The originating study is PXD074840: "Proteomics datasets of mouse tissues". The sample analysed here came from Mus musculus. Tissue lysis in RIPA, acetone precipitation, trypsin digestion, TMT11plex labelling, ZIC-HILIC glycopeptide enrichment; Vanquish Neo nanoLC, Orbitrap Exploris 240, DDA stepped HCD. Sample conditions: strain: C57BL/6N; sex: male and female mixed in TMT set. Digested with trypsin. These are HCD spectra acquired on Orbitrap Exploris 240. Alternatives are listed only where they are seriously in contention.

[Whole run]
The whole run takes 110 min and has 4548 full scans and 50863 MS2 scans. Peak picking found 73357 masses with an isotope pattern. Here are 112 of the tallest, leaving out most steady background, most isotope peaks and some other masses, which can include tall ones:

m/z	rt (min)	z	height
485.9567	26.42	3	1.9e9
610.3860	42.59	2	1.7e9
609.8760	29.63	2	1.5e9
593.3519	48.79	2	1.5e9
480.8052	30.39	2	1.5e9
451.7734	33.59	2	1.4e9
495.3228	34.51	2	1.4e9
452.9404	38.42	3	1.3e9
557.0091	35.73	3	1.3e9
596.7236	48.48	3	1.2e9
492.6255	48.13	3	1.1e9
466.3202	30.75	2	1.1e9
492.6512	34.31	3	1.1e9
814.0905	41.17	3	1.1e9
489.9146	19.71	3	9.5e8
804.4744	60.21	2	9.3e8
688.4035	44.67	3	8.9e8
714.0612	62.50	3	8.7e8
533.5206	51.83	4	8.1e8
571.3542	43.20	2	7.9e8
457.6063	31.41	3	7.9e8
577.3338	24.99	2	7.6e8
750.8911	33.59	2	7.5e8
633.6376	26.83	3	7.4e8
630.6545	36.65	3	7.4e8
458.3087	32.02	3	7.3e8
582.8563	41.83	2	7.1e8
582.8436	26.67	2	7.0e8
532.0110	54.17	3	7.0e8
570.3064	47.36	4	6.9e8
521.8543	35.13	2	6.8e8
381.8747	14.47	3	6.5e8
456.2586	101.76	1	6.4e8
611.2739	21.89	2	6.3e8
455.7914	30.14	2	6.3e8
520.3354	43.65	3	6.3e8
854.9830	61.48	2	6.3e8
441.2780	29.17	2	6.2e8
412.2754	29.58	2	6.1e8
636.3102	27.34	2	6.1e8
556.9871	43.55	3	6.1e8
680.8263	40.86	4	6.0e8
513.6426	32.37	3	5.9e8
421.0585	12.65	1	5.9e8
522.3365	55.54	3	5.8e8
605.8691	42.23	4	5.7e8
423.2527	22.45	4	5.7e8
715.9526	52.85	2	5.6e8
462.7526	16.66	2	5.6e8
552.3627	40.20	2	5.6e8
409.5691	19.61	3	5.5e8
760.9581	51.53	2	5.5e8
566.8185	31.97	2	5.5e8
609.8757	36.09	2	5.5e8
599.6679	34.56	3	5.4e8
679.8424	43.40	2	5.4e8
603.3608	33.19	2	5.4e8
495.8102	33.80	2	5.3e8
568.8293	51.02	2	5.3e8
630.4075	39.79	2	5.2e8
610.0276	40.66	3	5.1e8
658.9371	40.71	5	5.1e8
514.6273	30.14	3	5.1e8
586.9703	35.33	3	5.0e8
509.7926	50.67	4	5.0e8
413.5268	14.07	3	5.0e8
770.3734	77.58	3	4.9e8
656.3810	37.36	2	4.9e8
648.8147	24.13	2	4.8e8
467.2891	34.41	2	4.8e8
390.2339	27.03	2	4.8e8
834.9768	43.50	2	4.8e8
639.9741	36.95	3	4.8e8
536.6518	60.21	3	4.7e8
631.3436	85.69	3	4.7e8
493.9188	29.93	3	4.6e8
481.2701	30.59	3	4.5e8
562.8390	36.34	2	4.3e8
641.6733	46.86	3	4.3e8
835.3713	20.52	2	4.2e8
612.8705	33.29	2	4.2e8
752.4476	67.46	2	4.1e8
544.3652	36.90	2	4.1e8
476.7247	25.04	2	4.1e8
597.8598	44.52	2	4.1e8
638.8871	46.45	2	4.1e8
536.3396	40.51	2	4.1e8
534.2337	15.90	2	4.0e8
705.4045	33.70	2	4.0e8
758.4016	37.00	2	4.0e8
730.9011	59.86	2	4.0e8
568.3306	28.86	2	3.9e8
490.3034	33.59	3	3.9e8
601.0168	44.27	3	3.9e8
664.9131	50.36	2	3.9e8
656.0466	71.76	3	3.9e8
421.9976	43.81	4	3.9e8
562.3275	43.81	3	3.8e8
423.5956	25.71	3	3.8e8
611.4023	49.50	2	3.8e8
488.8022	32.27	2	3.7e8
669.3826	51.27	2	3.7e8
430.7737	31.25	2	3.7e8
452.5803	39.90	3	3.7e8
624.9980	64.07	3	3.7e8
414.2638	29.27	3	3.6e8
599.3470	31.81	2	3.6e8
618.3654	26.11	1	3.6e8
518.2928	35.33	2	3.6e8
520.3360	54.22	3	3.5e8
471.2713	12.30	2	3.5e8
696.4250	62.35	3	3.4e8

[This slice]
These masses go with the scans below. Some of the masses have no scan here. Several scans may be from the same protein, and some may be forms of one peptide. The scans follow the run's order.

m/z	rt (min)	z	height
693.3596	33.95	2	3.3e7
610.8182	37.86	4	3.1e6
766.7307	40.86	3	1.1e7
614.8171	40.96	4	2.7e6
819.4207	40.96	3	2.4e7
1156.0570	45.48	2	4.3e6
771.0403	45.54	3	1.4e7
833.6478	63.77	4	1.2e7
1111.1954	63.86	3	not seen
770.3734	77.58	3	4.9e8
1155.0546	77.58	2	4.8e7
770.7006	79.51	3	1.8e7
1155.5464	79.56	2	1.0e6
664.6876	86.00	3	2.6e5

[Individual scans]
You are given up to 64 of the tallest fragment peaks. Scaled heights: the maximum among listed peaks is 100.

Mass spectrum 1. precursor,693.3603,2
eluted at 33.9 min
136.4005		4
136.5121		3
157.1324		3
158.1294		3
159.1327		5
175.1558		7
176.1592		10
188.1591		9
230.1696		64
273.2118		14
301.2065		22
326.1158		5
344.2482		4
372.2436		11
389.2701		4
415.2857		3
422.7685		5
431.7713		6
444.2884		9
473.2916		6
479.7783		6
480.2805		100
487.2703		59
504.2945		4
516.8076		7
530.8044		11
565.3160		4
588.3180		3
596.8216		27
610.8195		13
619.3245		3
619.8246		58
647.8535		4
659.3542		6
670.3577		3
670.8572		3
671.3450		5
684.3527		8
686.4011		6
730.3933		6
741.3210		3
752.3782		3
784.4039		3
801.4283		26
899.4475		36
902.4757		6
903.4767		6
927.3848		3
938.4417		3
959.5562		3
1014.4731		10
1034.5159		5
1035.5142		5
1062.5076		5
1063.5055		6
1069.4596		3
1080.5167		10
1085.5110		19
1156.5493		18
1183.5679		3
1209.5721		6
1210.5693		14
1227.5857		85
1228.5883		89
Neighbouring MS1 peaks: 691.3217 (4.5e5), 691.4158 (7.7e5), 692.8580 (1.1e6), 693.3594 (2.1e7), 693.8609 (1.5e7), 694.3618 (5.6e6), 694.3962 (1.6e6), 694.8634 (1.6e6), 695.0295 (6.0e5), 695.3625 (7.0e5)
Shortlist:
* [+229.1629]-AADK[+229.1629]DTC[+57.0215]F (confident)
Protein: Albumin (Alb, P07724)
Peak labels: 326.1158 [y2+ +C[+57.0215]F], 899.4475 [y5+ +K[+229.1629]DT], 1014.4731 [y6+ +D], 1085.5110 [y7+ +A], 301.2065 [b1+ +[+229.1629]-A], 372.2436 [b2+ +A], 487.2703 [b3+ +D], 422.7685 [b4++ +K[+229.1629]], 959.5562 [b5+ +D], 480.2805 [b5++], 530.8044 [b6++ +T], 610.8195 [b7++ +C[+57.0215]], 273.2118 [a1+], 344.2482 [a2+], 684.3527 [parent-H2O++], 588.3180 [int. DK[+229.1629]D], 659.3542 [int. ADK[+229.1629]D], 230.1696 [intact tag]

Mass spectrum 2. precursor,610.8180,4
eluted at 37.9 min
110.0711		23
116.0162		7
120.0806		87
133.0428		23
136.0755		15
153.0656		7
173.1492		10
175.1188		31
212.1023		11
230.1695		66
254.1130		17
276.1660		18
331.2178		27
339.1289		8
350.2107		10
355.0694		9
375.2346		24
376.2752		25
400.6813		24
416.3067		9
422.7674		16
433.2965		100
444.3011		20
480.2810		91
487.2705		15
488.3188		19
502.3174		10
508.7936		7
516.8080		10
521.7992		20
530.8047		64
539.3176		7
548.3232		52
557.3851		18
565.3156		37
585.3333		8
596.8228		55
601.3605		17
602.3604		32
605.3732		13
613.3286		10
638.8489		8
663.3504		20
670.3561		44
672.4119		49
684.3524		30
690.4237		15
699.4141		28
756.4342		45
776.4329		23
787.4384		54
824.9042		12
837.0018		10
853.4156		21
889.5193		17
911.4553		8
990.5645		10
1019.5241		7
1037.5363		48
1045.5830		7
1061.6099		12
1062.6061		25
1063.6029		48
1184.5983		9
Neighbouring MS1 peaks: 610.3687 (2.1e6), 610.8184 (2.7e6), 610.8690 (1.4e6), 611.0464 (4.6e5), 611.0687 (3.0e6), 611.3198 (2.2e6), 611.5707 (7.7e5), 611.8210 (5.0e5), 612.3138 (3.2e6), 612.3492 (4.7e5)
Compared with scan 1, this peptide measures about 1054.54 Da heavier. Recurring here: scan 1's b3+, b4++, b5++ and b6++.
Shortlist:
* [+229.1629]-AADK[+229.1629]DTC[+57.0215]FSTEGPNLVTR (confident)
Protein: Albumin (Alb, P07724)
Peak labels: 175.1188 [y1+ +R], 276.1660 [y2+ +T], 375.2346 [y3+ +V], 488.3188 [y4+ +L], 602.3604 [y5+ +N], 699.4141 [y6+ +P], 350.2107 [y6++], 756.4342 [y7+ +G], 487.2705 [b3+ +[+229.1629]-AAD], 422.7674 [b4++ +K[+229.1629]], 480.2810 [b5++ +D], 530.8047 [b6++ +T], 684.3524 [b8++ +C[+57.0215]F], 585.3333 [y5-NH3+], 521.7992 [b6-H2O++], 120.0806 [imm(F)], 133.0428 [imm(C(cam))], 230.1695 [intact tag]

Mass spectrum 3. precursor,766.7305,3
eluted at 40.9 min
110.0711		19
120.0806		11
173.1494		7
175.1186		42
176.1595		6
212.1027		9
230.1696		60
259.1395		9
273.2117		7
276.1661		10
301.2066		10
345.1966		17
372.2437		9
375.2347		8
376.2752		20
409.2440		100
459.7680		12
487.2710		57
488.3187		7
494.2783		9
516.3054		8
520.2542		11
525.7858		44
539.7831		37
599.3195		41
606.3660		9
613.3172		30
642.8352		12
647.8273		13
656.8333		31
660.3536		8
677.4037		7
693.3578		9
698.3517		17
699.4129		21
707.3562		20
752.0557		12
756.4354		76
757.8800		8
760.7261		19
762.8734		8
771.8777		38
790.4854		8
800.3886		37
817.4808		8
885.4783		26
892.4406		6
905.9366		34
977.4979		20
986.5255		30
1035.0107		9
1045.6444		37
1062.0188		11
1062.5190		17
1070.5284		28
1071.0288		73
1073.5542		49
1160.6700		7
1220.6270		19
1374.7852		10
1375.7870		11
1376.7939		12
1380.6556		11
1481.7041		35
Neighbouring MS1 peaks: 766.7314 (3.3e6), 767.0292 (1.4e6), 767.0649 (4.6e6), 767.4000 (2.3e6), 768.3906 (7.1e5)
Compared with scan 2, this peptide measures about 142.07 Da lighter. Recurring here: that scan's y1+, y2+, y3+, y4+, y6+ and y7+. Shifted by that mass, divided by the ion's charge: that scan's b3+ to 345.1966 (b1+ here), b5++ to 409.2440 (b3++ here), b6++ to 459.7680 (b4++ here), b8++ to 613.3172 (b6++ here).
Shortlist:
* [+229.1629]-DK[+229.1629]DTC[+57.0215]FSTEGPNLVTR (confident)
Protein: Albumin (Alb, P07724)
Peak labels: 175.1186 [y1+ +R], 276.1661 [y2+ +T], 375.2347 [y3+ +V], 488.3187 [y4+ +L], 699.4129 [y6+ +PN], 756.4354 [y7+ +G], 885.4783 [y8+ +E], 986.5255 [y9+ +T], 1073.5542 [y10+ +S], 1220.6270 [y11+ +F], 1380.6556 [y12+ +C[+57.0215]], 1481.7041 [y13+ +T], 977.4979 [y15++ +K[+229.1629]D], 345.1966 [b1+ +[+229.1629]-D], 817.4808 [b3+ +K[+229.1629]D], 409.2440 [b3++], 459.7680 [b4++ +T], 539.7831 [b5++ +C[+57.0215]], 613.3172 [b6++ +F], 656.8333 [b7++ +S], 707.3562 [b8++ +T], 771.8777 [b9++ +E], 800.3886 [b10++ +G], 905.9366 [b12++ +PN], 259.1395 [y2-NH3+], 647.8273 [b7-H2O++], 698.3517 [b8-H2O++], 762.8734 [b9-H2O++], 760.7261 [parent-H2O+++], 212.1027 [int. PN], 120.0806 [imm(F)], 230.1696 [intact tag]

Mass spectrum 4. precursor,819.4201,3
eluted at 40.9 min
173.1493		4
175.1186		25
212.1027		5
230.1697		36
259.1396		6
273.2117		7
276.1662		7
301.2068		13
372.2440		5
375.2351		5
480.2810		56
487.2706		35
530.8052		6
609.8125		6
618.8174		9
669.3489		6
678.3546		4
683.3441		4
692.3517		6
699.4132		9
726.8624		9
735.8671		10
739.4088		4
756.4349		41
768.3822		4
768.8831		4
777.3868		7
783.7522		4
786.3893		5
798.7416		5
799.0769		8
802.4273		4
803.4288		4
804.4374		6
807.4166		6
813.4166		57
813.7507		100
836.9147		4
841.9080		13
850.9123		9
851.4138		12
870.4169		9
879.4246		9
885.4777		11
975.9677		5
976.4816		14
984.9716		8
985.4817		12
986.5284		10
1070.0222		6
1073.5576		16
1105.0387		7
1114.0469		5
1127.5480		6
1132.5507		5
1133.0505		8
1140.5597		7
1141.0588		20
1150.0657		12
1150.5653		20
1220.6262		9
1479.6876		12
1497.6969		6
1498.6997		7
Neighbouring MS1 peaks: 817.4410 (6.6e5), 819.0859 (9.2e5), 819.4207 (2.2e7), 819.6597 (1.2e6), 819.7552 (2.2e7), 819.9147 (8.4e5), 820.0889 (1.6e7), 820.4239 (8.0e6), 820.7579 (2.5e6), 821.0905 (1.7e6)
Shortlist: unidentified

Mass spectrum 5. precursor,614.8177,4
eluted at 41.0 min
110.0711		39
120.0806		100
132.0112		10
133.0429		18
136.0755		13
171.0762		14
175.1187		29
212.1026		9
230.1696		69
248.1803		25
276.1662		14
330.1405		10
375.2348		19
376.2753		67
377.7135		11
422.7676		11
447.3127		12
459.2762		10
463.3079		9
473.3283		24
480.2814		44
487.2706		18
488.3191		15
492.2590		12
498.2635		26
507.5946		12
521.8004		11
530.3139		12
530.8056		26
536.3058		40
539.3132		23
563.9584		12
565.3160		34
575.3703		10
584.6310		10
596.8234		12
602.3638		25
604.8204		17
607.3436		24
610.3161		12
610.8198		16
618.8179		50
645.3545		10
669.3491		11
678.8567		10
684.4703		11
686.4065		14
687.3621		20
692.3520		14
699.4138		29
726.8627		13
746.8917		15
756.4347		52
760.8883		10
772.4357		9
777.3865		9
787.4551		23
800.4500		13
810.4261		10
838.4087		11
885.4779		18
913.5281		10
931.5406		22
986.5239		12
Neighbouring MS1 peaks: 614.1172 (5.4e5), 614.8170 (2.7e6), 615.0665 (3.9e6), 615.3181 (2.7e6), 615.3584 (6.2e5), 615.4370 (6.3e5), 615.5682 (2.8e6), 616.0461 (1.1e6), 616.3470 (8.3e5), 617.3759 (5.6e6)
Shortlist: not identified

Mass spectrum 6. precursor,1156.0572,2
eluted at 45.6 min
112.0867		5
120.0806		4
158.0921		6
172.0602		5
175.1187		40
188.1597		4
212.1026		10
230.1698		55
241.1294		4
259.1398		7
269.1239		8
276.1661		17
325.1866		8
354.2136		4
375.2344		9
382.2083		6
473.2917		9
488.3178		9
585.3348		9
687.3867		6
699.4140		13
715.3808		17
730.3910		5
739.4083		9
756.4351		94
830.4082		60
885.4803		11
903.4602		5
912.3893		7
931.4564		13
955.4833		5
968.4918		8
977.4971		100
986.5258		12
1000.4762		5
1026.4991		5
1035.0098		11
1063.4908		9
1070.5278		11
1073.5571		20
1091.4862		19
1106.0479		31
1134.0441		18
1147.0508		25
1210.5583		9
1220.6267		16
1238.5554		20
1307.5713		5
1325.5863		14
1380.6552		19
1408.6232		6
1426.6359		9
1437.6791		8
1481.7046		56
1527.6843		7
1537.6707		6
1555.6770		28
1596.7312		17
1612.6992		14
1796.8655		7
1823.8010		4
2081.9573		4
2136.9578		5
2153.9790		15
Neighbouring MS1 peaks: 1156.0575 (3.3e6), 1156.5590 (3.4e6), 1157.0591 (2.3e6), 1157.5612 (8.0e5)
Compared with scan 2, the neutral mass is about 129.14 Da lighter. Recurring here: that scan's y1+, y2+, y3+, y4+, y6+ and y7+.
Shortlist:
* [+229.1629]-AADK[+100.0160]DTC[+57.0215]FSTEGPNLVTR (fairly confident)
Protein: Albumin (Alb, P07724)
Peak labels: 175.1187 [y1+ +R], 276.1661 [y2+ +T], 375.2344 [y3+ +V], 488.3178 [y4+ +L], 699.4140 [y6+ +PN], 756.4351 [y7+ +G], 885.4803 [y8+ +E], 986.5258 [y9+ +T], 1073.5571 [y10+ +S], 1220.6267 [y11+ +F], 1380.6552 [y12+ +C[+57.0215]], 1481.7046 [y13+ +T], 1596.7312 [y14+ +D], 715.3808 [b4+], 830.4082 [b5+ +D], 931.4564 [b6+ +T], 1091.4862 [b7+ +C[+57.0215]], 1238.5554 [b8+ +F], 1325.5863 [b9+ +S], 1426.6359 [b10+ +T], 1555.6770 [b11+ +E], 1612.6992 [b12+ +G], 1823.8010 [b14+ +PN], 158.0921 [y1-NH3+], 259.1398 [y2-NH3+], 585.3348 [y5-NH3+], 739.4083 [y7-NH3+], 1307.5713 [b9-H2O+], 1408.6232 [b10-H2O+], 1537.6707 [b11-H2O+], 687.3867 [a4+], 903.4602 [a6+], 1063.4908 [a7+], 1210.5583 [a8+], 1527.6843 [a11+], 1147.0508 [parent-H2O++], 212.1026 [int. PN], 269.1239 [int. GPN], 325.1866 [int. PNL], 382.2083 [int. GPNL], 112.0867 [imm(R-NH3)], 120.0806 [imm(F)], 230.1698 [intact tag]

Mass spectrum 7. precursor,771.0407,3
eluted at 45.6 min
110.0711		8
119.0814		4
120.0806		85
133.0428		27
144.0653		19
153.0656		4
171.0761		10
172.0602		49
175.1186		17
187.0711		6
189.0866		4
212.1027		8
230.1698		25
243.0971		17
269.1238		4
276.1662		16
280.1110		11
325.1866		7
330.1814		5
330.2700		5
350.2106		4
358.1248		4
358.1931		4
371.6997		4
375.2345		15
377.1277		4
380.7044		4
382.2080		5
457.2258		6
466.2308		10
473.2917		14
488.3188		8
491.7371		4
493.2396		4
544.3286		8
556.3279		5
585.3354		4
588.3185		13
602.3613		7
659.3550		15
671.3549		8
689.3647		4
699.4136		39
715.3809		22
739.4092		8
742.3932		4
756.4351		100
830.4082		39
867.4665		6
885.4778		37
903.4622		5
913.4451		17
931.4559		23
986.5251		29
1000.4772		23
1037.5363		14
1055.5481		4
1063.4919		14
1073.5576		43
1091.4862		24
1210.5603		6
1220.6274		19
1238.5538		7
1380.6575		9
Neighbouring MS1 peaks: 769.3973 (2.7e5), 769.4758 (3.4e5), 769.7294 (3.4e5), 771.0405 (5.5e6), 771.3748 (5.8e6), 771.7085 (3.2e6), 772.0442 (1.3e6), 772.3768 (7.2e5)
Same neutral mass as scan 6, at another charge and at about the same time. Recurring here: that scan's y4+, y6+, y7+, y8+, y9+, y10+, y11+ and y12+.
Shortlist:
* [+229.1629]-AADK[+100.0160]DTC[+57.0215]FSTEGPNLVTR (fairly confident)
Protein: Albumin (Alb, P07724)
Peak labels: 175.1186 [y1+ +R], 276.1662 [y2+ +T], 375.2345 [y3+ +V], 488.3188 [y4+ +L], 602.3613 [y5+ +N], 699.4136 [y6+ +P], 350.2106 [y6++], 756.4351 [y7+ +G], 885.4778 [y8+ +E], 986.5251 [y9+ +T], 1073.5576 [y10+ +S], 1220.6274 [y11+ +F], 1380.6575 [y12+ +C[+57.0215]], 715.3809 [b4+], 358.1931 [b4++], 830.4082 [b5+ +D], 931.4559 [b6+ +T], 466.2308 [b6++], 1091.4862 [b7+ +C[+57.0215]], 1238.5538 [b8+ +F], 585.3354 [y5-NH3+], 739.4092 [y7-NH3+], 867.4665 [y8-H2O+], 1055.5481 [y10-H2O+], 913.4451 [b6-H2O+], 457.2258 [b6-H2O++], 903.4622 [a6+], 1063.4919 [a7+], 1210.5603 [a8+], 171.0761 [int. ST-H2O], 187.0711 [int. AD], 189.0866 [int. ST], 212.1027 [int. PN], 269.1238 [int. GPN], 325.1866 [int. PNL], 382.2080 [int. GPNL], 120.0806 [imm(F)], 133.0428 [imm(C(cam))], 230.1698 [intact tag]

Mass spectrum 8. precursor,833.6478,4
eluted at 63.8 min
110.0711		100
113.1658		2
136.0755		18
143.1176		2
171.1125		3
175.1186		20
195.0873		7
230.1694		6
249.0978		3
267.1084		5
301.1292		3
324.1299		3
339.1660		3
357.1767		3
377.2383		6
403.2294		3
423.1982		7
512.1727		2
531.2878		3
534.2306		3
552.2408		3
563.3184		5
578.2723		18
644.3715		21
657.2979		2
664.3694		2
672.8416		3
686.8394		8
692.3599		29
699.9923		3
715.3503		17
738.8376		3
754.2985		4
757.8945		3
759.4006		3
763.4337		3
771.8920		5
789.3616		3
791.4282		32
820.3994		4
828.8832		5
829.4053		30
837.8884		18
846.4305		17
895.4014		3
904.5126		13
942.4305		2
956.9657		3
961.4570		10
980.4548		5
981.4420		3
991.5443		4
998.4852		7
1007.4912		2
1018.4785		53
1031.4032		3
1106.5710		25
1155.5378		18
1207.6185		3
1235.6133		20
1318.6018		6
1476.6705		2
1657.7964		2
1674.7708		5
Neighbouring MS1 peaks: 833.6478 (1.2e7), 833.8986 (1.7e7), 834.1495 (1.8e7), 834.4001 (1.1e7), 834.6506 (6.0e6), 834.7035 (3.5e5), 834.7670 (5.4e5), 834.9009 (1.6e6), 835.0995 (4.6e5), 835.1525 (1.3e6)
Shortlist:
* [+229.1629]-FWEVISDEHGIDPTGTYHGDSDLQLDR (confident)
Protein: Tubulin beta-5 chain (Tubb5, P99024)
Peak labels: 175.1186 [y1+ +R], 403.2294 [y3+ +LD], 531.2878 [y4+ +Q], 644.3715 [y5+ +L], 759.4006 [y6+ +D], 846.4305 [y7+ +S], 961.4570 [y8+ +D], 1018.4785 [y9+ +G], 1155.5378 [y10+ +H], 578.2723 [y10++], 1318.6018 [y11+ +Y], 1476.6705 [y13+ +GT], 738.8376 [y13++], 789.3616 [y14++ +T], 1674.7708 [y15+ +P], 837.8884 [y15++], 895.4014 [y16++ +D], 980.4548 [y18++ +GI], 377.2383 [b1+ +[+229.1629]-F], 563.3184 [b2+ +W], 692.3599 [b3+ +E], 791.4282 [b4+ +V], 904.5126 [b5+ +I], 991.5443 [b6+ +S], 1106.5710 [b7+ +D], 1235.6133 [b8+ +E], 686.8394 [b9++ +H], 715.3503 [b10++ +G], 771.8920 [b11++ +I], 1657.7964 [b12+ +D], 829.4053 [b12++], 956.9657 [b15++ +PTG], 1007.4912 [b16++ +T], 828.8832 [y15-H2O++], 820.3994 [b12-H2O++], 998.4852 [b16-H2O++], 664.3694 [a3+], 763.4337 [a4+], 1207.6185 [a8+], 143.1176 [int. GI-CO], 171.1125 [int. GI], 195.0873 [int. HG], 249.0978 [int. EH-H2O], 267.1084 [int. EH], 301.1292 [int. YH], 324.1299 [int. EHG], 357.1767 [int. DLQ], 423.1982 [int. HGID], 657.2979 [int. PTGTYH], 110.0711 [imm(H)], 136.0755 [imm(Y)], 230.1694 [intact tag]

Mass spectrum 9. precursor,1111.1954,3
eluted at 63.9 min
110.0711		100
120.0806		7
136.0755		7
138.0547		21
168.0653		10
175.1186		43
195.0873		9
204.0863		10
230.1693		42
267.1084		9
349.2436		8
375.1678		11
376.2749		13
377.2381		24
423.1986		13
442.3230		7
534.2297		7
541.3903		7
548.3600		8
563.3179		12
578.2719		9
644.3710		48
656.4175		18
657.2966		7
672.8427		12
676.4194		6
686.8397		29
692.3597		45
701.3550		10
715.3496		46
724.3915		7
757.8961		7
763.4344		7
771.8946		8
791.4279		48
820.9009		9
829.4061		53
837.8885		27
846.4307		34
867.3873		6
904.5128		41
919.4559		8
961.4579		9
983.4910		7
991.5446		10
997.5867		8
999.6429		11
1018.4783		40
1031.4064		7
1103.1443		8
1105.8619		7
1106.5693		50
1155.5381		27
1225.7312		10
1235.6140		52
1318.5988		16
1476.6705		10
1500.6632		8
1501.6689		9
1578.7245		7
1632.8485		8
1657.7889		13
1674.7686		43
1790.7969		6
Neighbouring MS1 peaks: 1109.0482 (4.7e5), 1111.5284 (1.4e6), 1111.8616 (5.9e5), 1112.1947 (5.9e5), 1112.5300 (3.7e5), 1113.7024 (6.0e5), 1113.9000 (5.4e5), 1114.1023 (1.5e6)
The same neutral mass as scan 8, in a different charge state and at about the same time. The peaks in common include that scan's y8+, y9+, y10+, y10++, y11+, y13+, y15+ and y15++.
Shortlist:
* [+229.1629]-FWEVISDEHGIDPTGTYHGDSDLQLDR (confident)
Protein: Tubulin beta-5 chain (Tubb5, P99024)
Peak labels: 175.1186 [y1+ +R], 644.3710 [y5+], 846.4307 [y7+ +SD], 961.4579 [y8+ +D], 1018.4783 [y9+ +G], 1155.5381 [y10+ +H], 578.2719 [y10++], 1318.5988 [y11+ +Y], 1476.6705 [y13+ +GT], 1674.7686 [y15+ +PT], 837.8885 [y15++], 377.2381 [b1+ +[+229.1629]-F], 563.3179 [b2+ +W], 692.3597 [b3+ +E], 791.4279 [b4+ +V], 904.5128 [b5+ +I], 991.5446 [b6+ +S], 1106.5693 [b7+ +D], 1235.6140 [b8+ +E], 686.8397 [b9++ +H], 715.3496 [b10++ +G], 771.8946 [b11++ +I], 829.4061 [b12++ +D], 919.4559 [b14-H2O++], 349.2436 [a1+], 763.4344 [a4+], 195.0873 [int. HG], 267.1084 [int. EH], 423.1986 [int. HGID], 657.2966 [int. PTGTYH], 110.0711 [imm(H)], 120.0806 [imm(F)], 136.0755 [imm(Y)], 230.1693 [intact tag]

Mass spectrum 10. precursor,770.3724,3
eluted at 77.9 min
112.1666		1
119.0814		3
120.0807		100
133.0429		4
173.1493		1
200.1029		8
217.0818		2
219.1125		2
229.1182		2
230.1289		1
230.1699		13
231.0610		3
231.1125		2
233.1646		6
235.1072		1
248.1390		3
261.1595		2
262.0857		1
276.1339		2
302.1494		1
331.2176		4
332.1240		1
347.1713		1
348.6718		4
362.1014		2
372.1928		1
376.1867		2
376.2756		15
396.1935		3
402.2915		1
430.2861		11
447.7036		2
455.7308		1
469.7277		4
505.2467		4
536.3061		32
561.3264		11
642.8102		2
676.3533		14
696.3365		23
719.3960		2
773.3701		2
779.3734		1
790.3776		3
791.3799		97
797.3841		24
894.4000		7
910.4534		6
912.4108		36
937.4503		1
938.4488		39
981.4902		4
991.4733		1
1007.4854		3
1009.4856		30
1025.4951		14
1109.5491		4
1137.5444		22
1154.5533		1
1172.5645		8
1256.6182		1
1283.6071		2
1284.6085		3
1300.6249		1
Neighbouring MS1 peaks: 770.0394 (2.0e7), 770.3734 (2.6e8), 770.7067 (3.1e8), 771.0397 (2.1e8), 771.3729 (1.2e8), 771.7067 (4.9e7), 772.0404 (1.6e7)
Shortlist:
* [+229.1629]-TVMDDFAQFLDTC[+57.0215]C[+57.0215]K[+229.1629] (confident)
Protein: Albumin (Alb, P07724)
Peak labels: 376.2756 [y1+ +K[+229.1629]], 536.3061 [y2+ +C[+57.0215]], 696.3365 [y3+ +C[+57.0215]], 348.6718 [y3++], 797.3841 [y4+ +T], 912.4108 [y5+ +D], 1025.4951 [y6+ +L], 1172.5645 [y7+ +F], 1300.6249 [y8+ +Q], 331.2176 [b1+ +[+229.1629]-T], 430.2861 [b2+ +V], 561.3264 [b3+ +M], 676.3533 [b4+ +D], 791.3799 [b5+ +D], 938.4488 [b6+ +F], 1009.4856 [b7+ +A], 1137.5444 [b8+ +Q], 1284.6085 [b9+ +F], 779.3734 [y4-H2O+], 894.4000 [y5-H2O+], 447.7036 [y5-H2O++], 1007.4854 [y6-H2O+], 1154.5533 [y7-H2O+], 1283.6071 [y8-NH3+], 773.3701 [b5-H2O+], 991.4733 [b7-H2O+], 402.2915 [a2+], 910.4534 [a6+], 981.4902 [a7+], 1109.5491 [a8+], 1256.6182 [a9+], 200.1029 [int. AQ], 217.0818 [int. DT], 219.1125 [int. FA], 229.1182 [int. LD], 231.0610 [int. DD], 233.1646 [int. FL-CO], 248.1390 [int. QF-CO], 261.1595 [int. FL], 262.0857 [int. TC[+57.0215]], 276.1339 [int. QF], 347.1713 [int. FAQ], 362.1014 [int. MDD], 376.1867 [int. FLD], 120.0807 [imm(F)], 133.0429 [imm(C(cam))], 230.1699 [intact tag]

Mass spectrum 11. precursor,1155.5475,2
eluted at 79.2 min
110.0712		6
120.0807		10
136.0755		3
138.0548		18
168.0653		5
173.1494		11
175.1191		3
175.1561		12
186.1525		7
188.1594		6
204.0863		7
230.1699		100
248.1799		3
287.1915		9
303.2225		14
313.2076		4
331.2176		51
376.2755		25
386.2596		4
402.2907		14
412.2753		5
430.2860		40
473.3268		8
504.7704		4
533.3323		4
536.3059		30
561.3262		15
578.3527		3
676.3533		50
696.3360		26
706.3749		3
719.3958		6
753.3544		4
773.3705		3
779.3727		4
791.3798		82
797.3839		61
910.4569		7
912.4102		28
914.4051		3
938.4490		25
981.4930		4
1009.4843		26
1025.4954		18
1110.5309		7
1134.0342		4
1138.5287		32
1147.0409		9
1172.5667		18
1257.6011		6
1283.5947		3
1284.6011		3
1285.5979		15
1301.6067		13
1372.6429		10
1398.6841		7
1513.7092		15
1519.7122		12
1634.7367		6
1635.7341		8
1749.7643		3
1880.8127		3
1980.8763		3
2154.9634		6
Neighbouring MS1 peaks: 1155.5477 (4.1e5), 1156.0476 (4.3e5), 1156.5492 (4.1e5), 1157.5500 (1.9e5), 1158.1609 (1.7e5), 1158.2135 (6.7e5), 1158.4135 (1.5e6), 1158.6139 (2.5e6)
Relative to scan 10, this peptide measures about 0.99 Da heavier. The peaks in common include that scan's b7+, y1+, y2+, y3+, y4+, y5+, y6+ and y7+. Shifted by that mass: that scan's b8+ to 1138.5287, b9+ to 1285.5979, y8+ to 1301.6067.
Shortlist:
* [+229.1629]-TVMDDFAQ[+0.9840]FLDTC[+57.0215]C[+57.0215]K[+229.1629] (confident)
Protein: Albumin (Alb, P07724)
Peak labels: 376.2755 [y1+ +K[+229.1629]], 536.3059 [y2+ +C[+57.0215]], 696.3360 [y3+ +C[+57.0215]], 797.3839 [y4+ +T], 912.4102 [y5+ +D], 1025.4954 [y6+ +L], 1172.5667 [y7+ +F], 1301.6067 [y8+ +Q[+0.9840]], 1372.6429 [y9+ +A], 1519.7122 [y10+ +F], 1634.7367 [y11+ +D], 1749.7643 [y12+ +D], 1880.8127 [y13+ +M], 331.2176 [b1+ +[+229.1629]-T], 430.2860 [b2+ +V], 561.3262 [b3+ +M], 676.3533 [b4+ +D], 791.3798 [b5+ +D], 938.4490 [b6+ +F], 1009.4843 [b7+ +A], 1138.5287 [b8+ +Q[+0.9840]], 1285.5979 [b9+ +F], 1398.6841 [b10+ +L], 1513.7092 [b11+ +D], 779.3727 [y4-H2O+], 1283.5947 [y8-H2O+], 412.2753 [b2-H2O+], 773.3705 [b5-H2O+], 303.2225 [a1+], 402.2907 [a2+], 533.3323 [a3+], 910.4569 [a6+], 981.4930 [a7+], 1110.5309 [a8+], 1257.6011 [a9+], 1147.0409 [parent-NH3++], 120.0807 [imm(F)], 230.1699 [intact tag], 1284.6011 [y8-H2O+ isotope], 1635.7341 [y11+ isotope]

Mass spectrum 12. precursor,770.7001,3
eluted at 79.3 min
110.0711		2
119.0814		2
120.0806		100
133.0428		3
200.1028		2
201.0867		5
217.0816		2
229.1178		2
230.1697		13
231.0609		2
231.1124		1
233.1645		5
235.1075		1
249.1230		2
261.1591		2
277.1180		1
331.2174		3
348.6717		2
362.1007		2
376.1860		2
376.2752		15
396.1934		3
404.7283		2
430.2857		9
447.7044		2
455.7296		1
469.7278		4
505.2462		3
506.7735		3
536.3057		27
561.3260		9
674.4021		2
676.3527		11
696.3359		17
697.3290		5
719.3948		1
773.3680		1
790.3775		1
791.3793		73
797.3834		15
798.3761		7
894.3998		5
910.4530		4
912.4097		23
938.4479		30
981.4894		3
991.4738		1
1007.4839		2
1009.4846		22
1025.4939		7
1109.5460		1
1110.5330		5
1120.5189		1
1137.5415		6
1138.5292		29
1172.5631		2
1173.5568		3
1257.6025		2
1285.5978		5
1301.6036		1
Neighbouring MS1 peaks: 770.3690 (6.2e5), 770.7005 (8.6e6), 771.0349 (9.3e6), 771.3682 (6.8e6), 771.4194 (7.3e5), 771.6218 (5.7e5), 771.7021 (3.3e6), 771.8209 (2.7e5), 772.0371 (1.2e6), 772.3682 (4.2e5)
Same neutral mass as scan 11, in a different charge state and at about the same time. Shared peaks include that scan's y1+, y2+, y3+, y4+, y5+, y6+, y7+ and y8+.
Shortlist:
* [+229.1629]-TVMDDFAQ[+0.9840]FLDTC[+57.0215]C[+57.0215]K[+229.1629] (confident)
Protein: Albumin (Alb, P07724)
Peak labels: 376.2752 [y1+ +K[+229.1629]], 536.3057 [y2+ +C[+57.0215]], 696.3359 [y3+ +C[+57.0215]], 348.6717 [y3++], 797.3834 [y4+ +T], 912.4097 [y5+ +D], 1025.4939 [y6+ +L], 1172.5631 [y7+ +F], 1301.6036 [y8+ +Q[+0.9840]], 331.2174 [b1+ +[+229.1629]-T], 430.2857 [b2+ +V], 561.3260 [b3+ +M], 676.3527 [b4+ +D], 791.3793 [b5+ +D], 938.4479 [b6+ +F], 1009.4846 [b7+ +A], 1138.5292 [b8+ +Q[+0.9840]], 1285.5978 [b9+ +F], 894.3998 [y5-H2O+], 447.7044 [y5-H2O++], 1007.4839 [y6-H2O+], 773.3680 [b5-H2O+], 991.4738 [b7-H2O+], 1120.5189 [b8-H2O+], 910.4530 [a6+], 981.4894 [a7+], 1110.5330 [a8+], 1257.6025 [a9+], 201.0867 [int. AQ[+0.9840]], 217.0816 [int. DT], 229.1178 [int. LD], 231.0609 [int. DD], 233.1645 [int. FL-CO], 249.1230 [int. Q[+0.9840]F-CO], 261.1591 [int. FL], 277.1180 [int. Q[+0.9840]F], 362.1007 [int. MDD], 376.1860 [int. FLD], 120.0806 [imm(F)], 133.0428 [imm(C(cam))], 230.1697 [intact tag], 1173.5568 [y7+ isotope]

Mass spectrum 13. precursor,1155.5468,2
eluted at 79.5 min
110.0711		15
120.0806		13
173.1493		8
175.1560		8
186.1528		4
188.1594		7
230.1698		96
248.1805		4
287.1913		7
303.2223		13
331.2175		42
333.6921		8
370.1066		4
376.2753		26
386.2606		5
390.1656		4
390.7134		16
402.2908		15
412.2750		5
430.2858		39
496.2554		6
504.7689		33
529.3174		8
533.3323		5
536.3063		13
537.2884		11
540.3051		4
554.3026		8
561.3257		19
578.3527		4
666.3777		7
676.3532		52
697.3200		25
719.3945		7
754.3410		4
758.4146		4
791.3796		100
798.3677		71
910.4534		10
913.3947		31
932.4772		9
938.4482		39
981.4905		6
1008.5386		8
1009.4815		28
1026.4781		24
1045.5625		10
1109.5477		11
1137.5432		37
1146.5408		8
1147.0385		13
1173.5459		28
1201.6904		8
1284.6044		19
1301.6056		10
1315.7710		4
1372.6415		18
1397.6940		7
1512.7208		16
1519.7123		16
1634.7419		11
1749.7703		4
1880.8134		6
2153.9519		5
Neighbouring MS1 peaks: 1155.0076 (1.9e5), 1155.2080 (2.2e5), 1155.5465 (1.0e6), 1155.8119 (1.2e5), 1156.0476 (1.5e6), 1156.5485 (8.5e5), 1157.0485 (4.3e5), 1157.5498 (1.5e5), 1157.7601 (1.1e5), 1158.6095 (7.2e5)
Same neutral mass and time as scan 11, whose b7+, y2+, y8+, y9+, y10+, y11+, y12+ and y13+ recur. So this is probably the same peptide, though this scan can't settle it alone.
Shortlist: unassigned

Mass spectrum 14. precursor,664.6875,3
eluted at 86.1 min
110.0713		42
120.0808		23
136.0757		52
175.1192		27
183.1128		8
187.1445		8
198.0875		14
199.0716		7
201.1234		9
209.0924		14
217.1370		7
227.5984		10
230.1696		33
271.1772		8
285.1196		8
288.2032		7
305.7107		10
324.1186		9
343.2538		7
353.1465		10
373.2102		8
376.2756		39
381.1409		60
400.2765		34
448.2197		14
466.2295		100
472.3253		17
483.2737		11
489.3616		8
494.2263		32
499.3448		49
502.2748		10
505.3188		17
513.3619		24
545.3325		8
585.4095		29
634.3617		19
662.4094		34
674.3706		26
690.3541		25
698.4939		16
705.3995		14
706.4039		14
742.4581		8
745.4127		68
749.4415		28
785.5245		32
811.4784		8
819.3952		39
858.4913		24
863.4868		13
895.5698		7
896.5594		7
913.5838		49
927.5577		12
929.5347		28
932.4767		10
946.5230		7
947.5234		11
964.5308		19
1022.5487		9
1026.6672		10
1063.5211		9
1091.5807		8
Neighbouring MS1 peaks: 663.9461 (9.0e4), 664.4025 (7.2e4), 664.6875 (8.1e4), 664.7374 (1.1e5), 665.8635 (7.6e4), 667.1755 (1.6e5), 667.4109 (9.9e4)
Shortlist:
* [+229.1629]-LMAEALAMIESTQQAR (confident)
Protein: Protein kinase C theta type (Prkcq, Q02111)
Peak labels: 175.1192 [y1+ +R], 502.2748 [y4+ +QQA], 690.3541 [y6+ +ST], 819.3952 [y7+ +E], 932.4767 [y8+ +I], 1063.5211 [y9+ +M], 343.2538 [b1+ +[+229.1629]-L], 545.3325 [b3+ +MA], 674.3706 [b4+ +E], 745.4127 [b5+ +A], 858.4913 [b6+ +L], 929.5347 [b7+ +A], 230.1696 [intact tag]

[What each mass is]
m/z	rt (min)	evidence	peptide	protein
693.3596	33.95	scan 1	[+229.1629]-AADK[+229.1629]DTC[+57.0215]F	Alb
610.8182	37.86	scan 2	[+229.1629]-AADK[+229.1629]DTC[+57.0215]FSTEGPNLVTR	Alb
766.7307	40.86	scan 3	[+229.1629]-DK[+229.1629]DTC[+57.0215]FSTEGPNLVTR	Alb
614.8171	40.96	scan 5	unknown	-
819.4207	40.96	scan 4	unknown	-
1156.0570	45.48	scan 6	[+229.1629]-AADK[+100.0160]DTC[+57.0215]FSTEGPNLVTR	Alb
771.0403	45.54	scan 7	[+229.1629]-AADK[+100.0160]DTC[+57.0215]FSTEGPNLVTR	Alb
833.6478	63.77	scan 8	[+229.1629]-FWEVISDEHGIDPTGTYHGDSDLQLDR	Tubb5
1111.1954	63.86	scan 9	[+229.1629]-FWEVISDEHGIDPTGTYHGDSDLQLDR	Tubb5
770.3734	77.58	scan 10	[+229.1629]-TVMDDFAQFLDTC[+57.0215]C[+57.0215]K[+229.1629]	Alb
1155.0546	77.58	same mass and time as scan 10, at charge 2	[+229.1629]-TVMDDFAQFLDTC[+57.0215]C[+57.0215]K[+229.1629]	Alb
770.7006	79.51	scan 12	[+229.1629]-TVMDDFAQ[+0.9840]FLDTC[+57.0215]C[+57.0215]K[+229.1629]	Alb
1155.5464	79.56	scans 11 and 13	[+229.1629]-TVMDDFAQ[+0.9840]FLDTC[+57.0215]C[+57.0215]K[+229.1629]	Alb
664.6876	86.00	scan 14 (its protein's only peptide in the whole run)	[+229.1629]-LMAEALAMIESTQQAR	Prkcq (rests on one peptide)

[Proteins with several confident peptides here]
- Scans 1, 2, 3, 6, 7, 10, 11 and 12: 4 peptides of Albumin (Alb, P07724). These scans cover residues 570-602 of its 608 residues.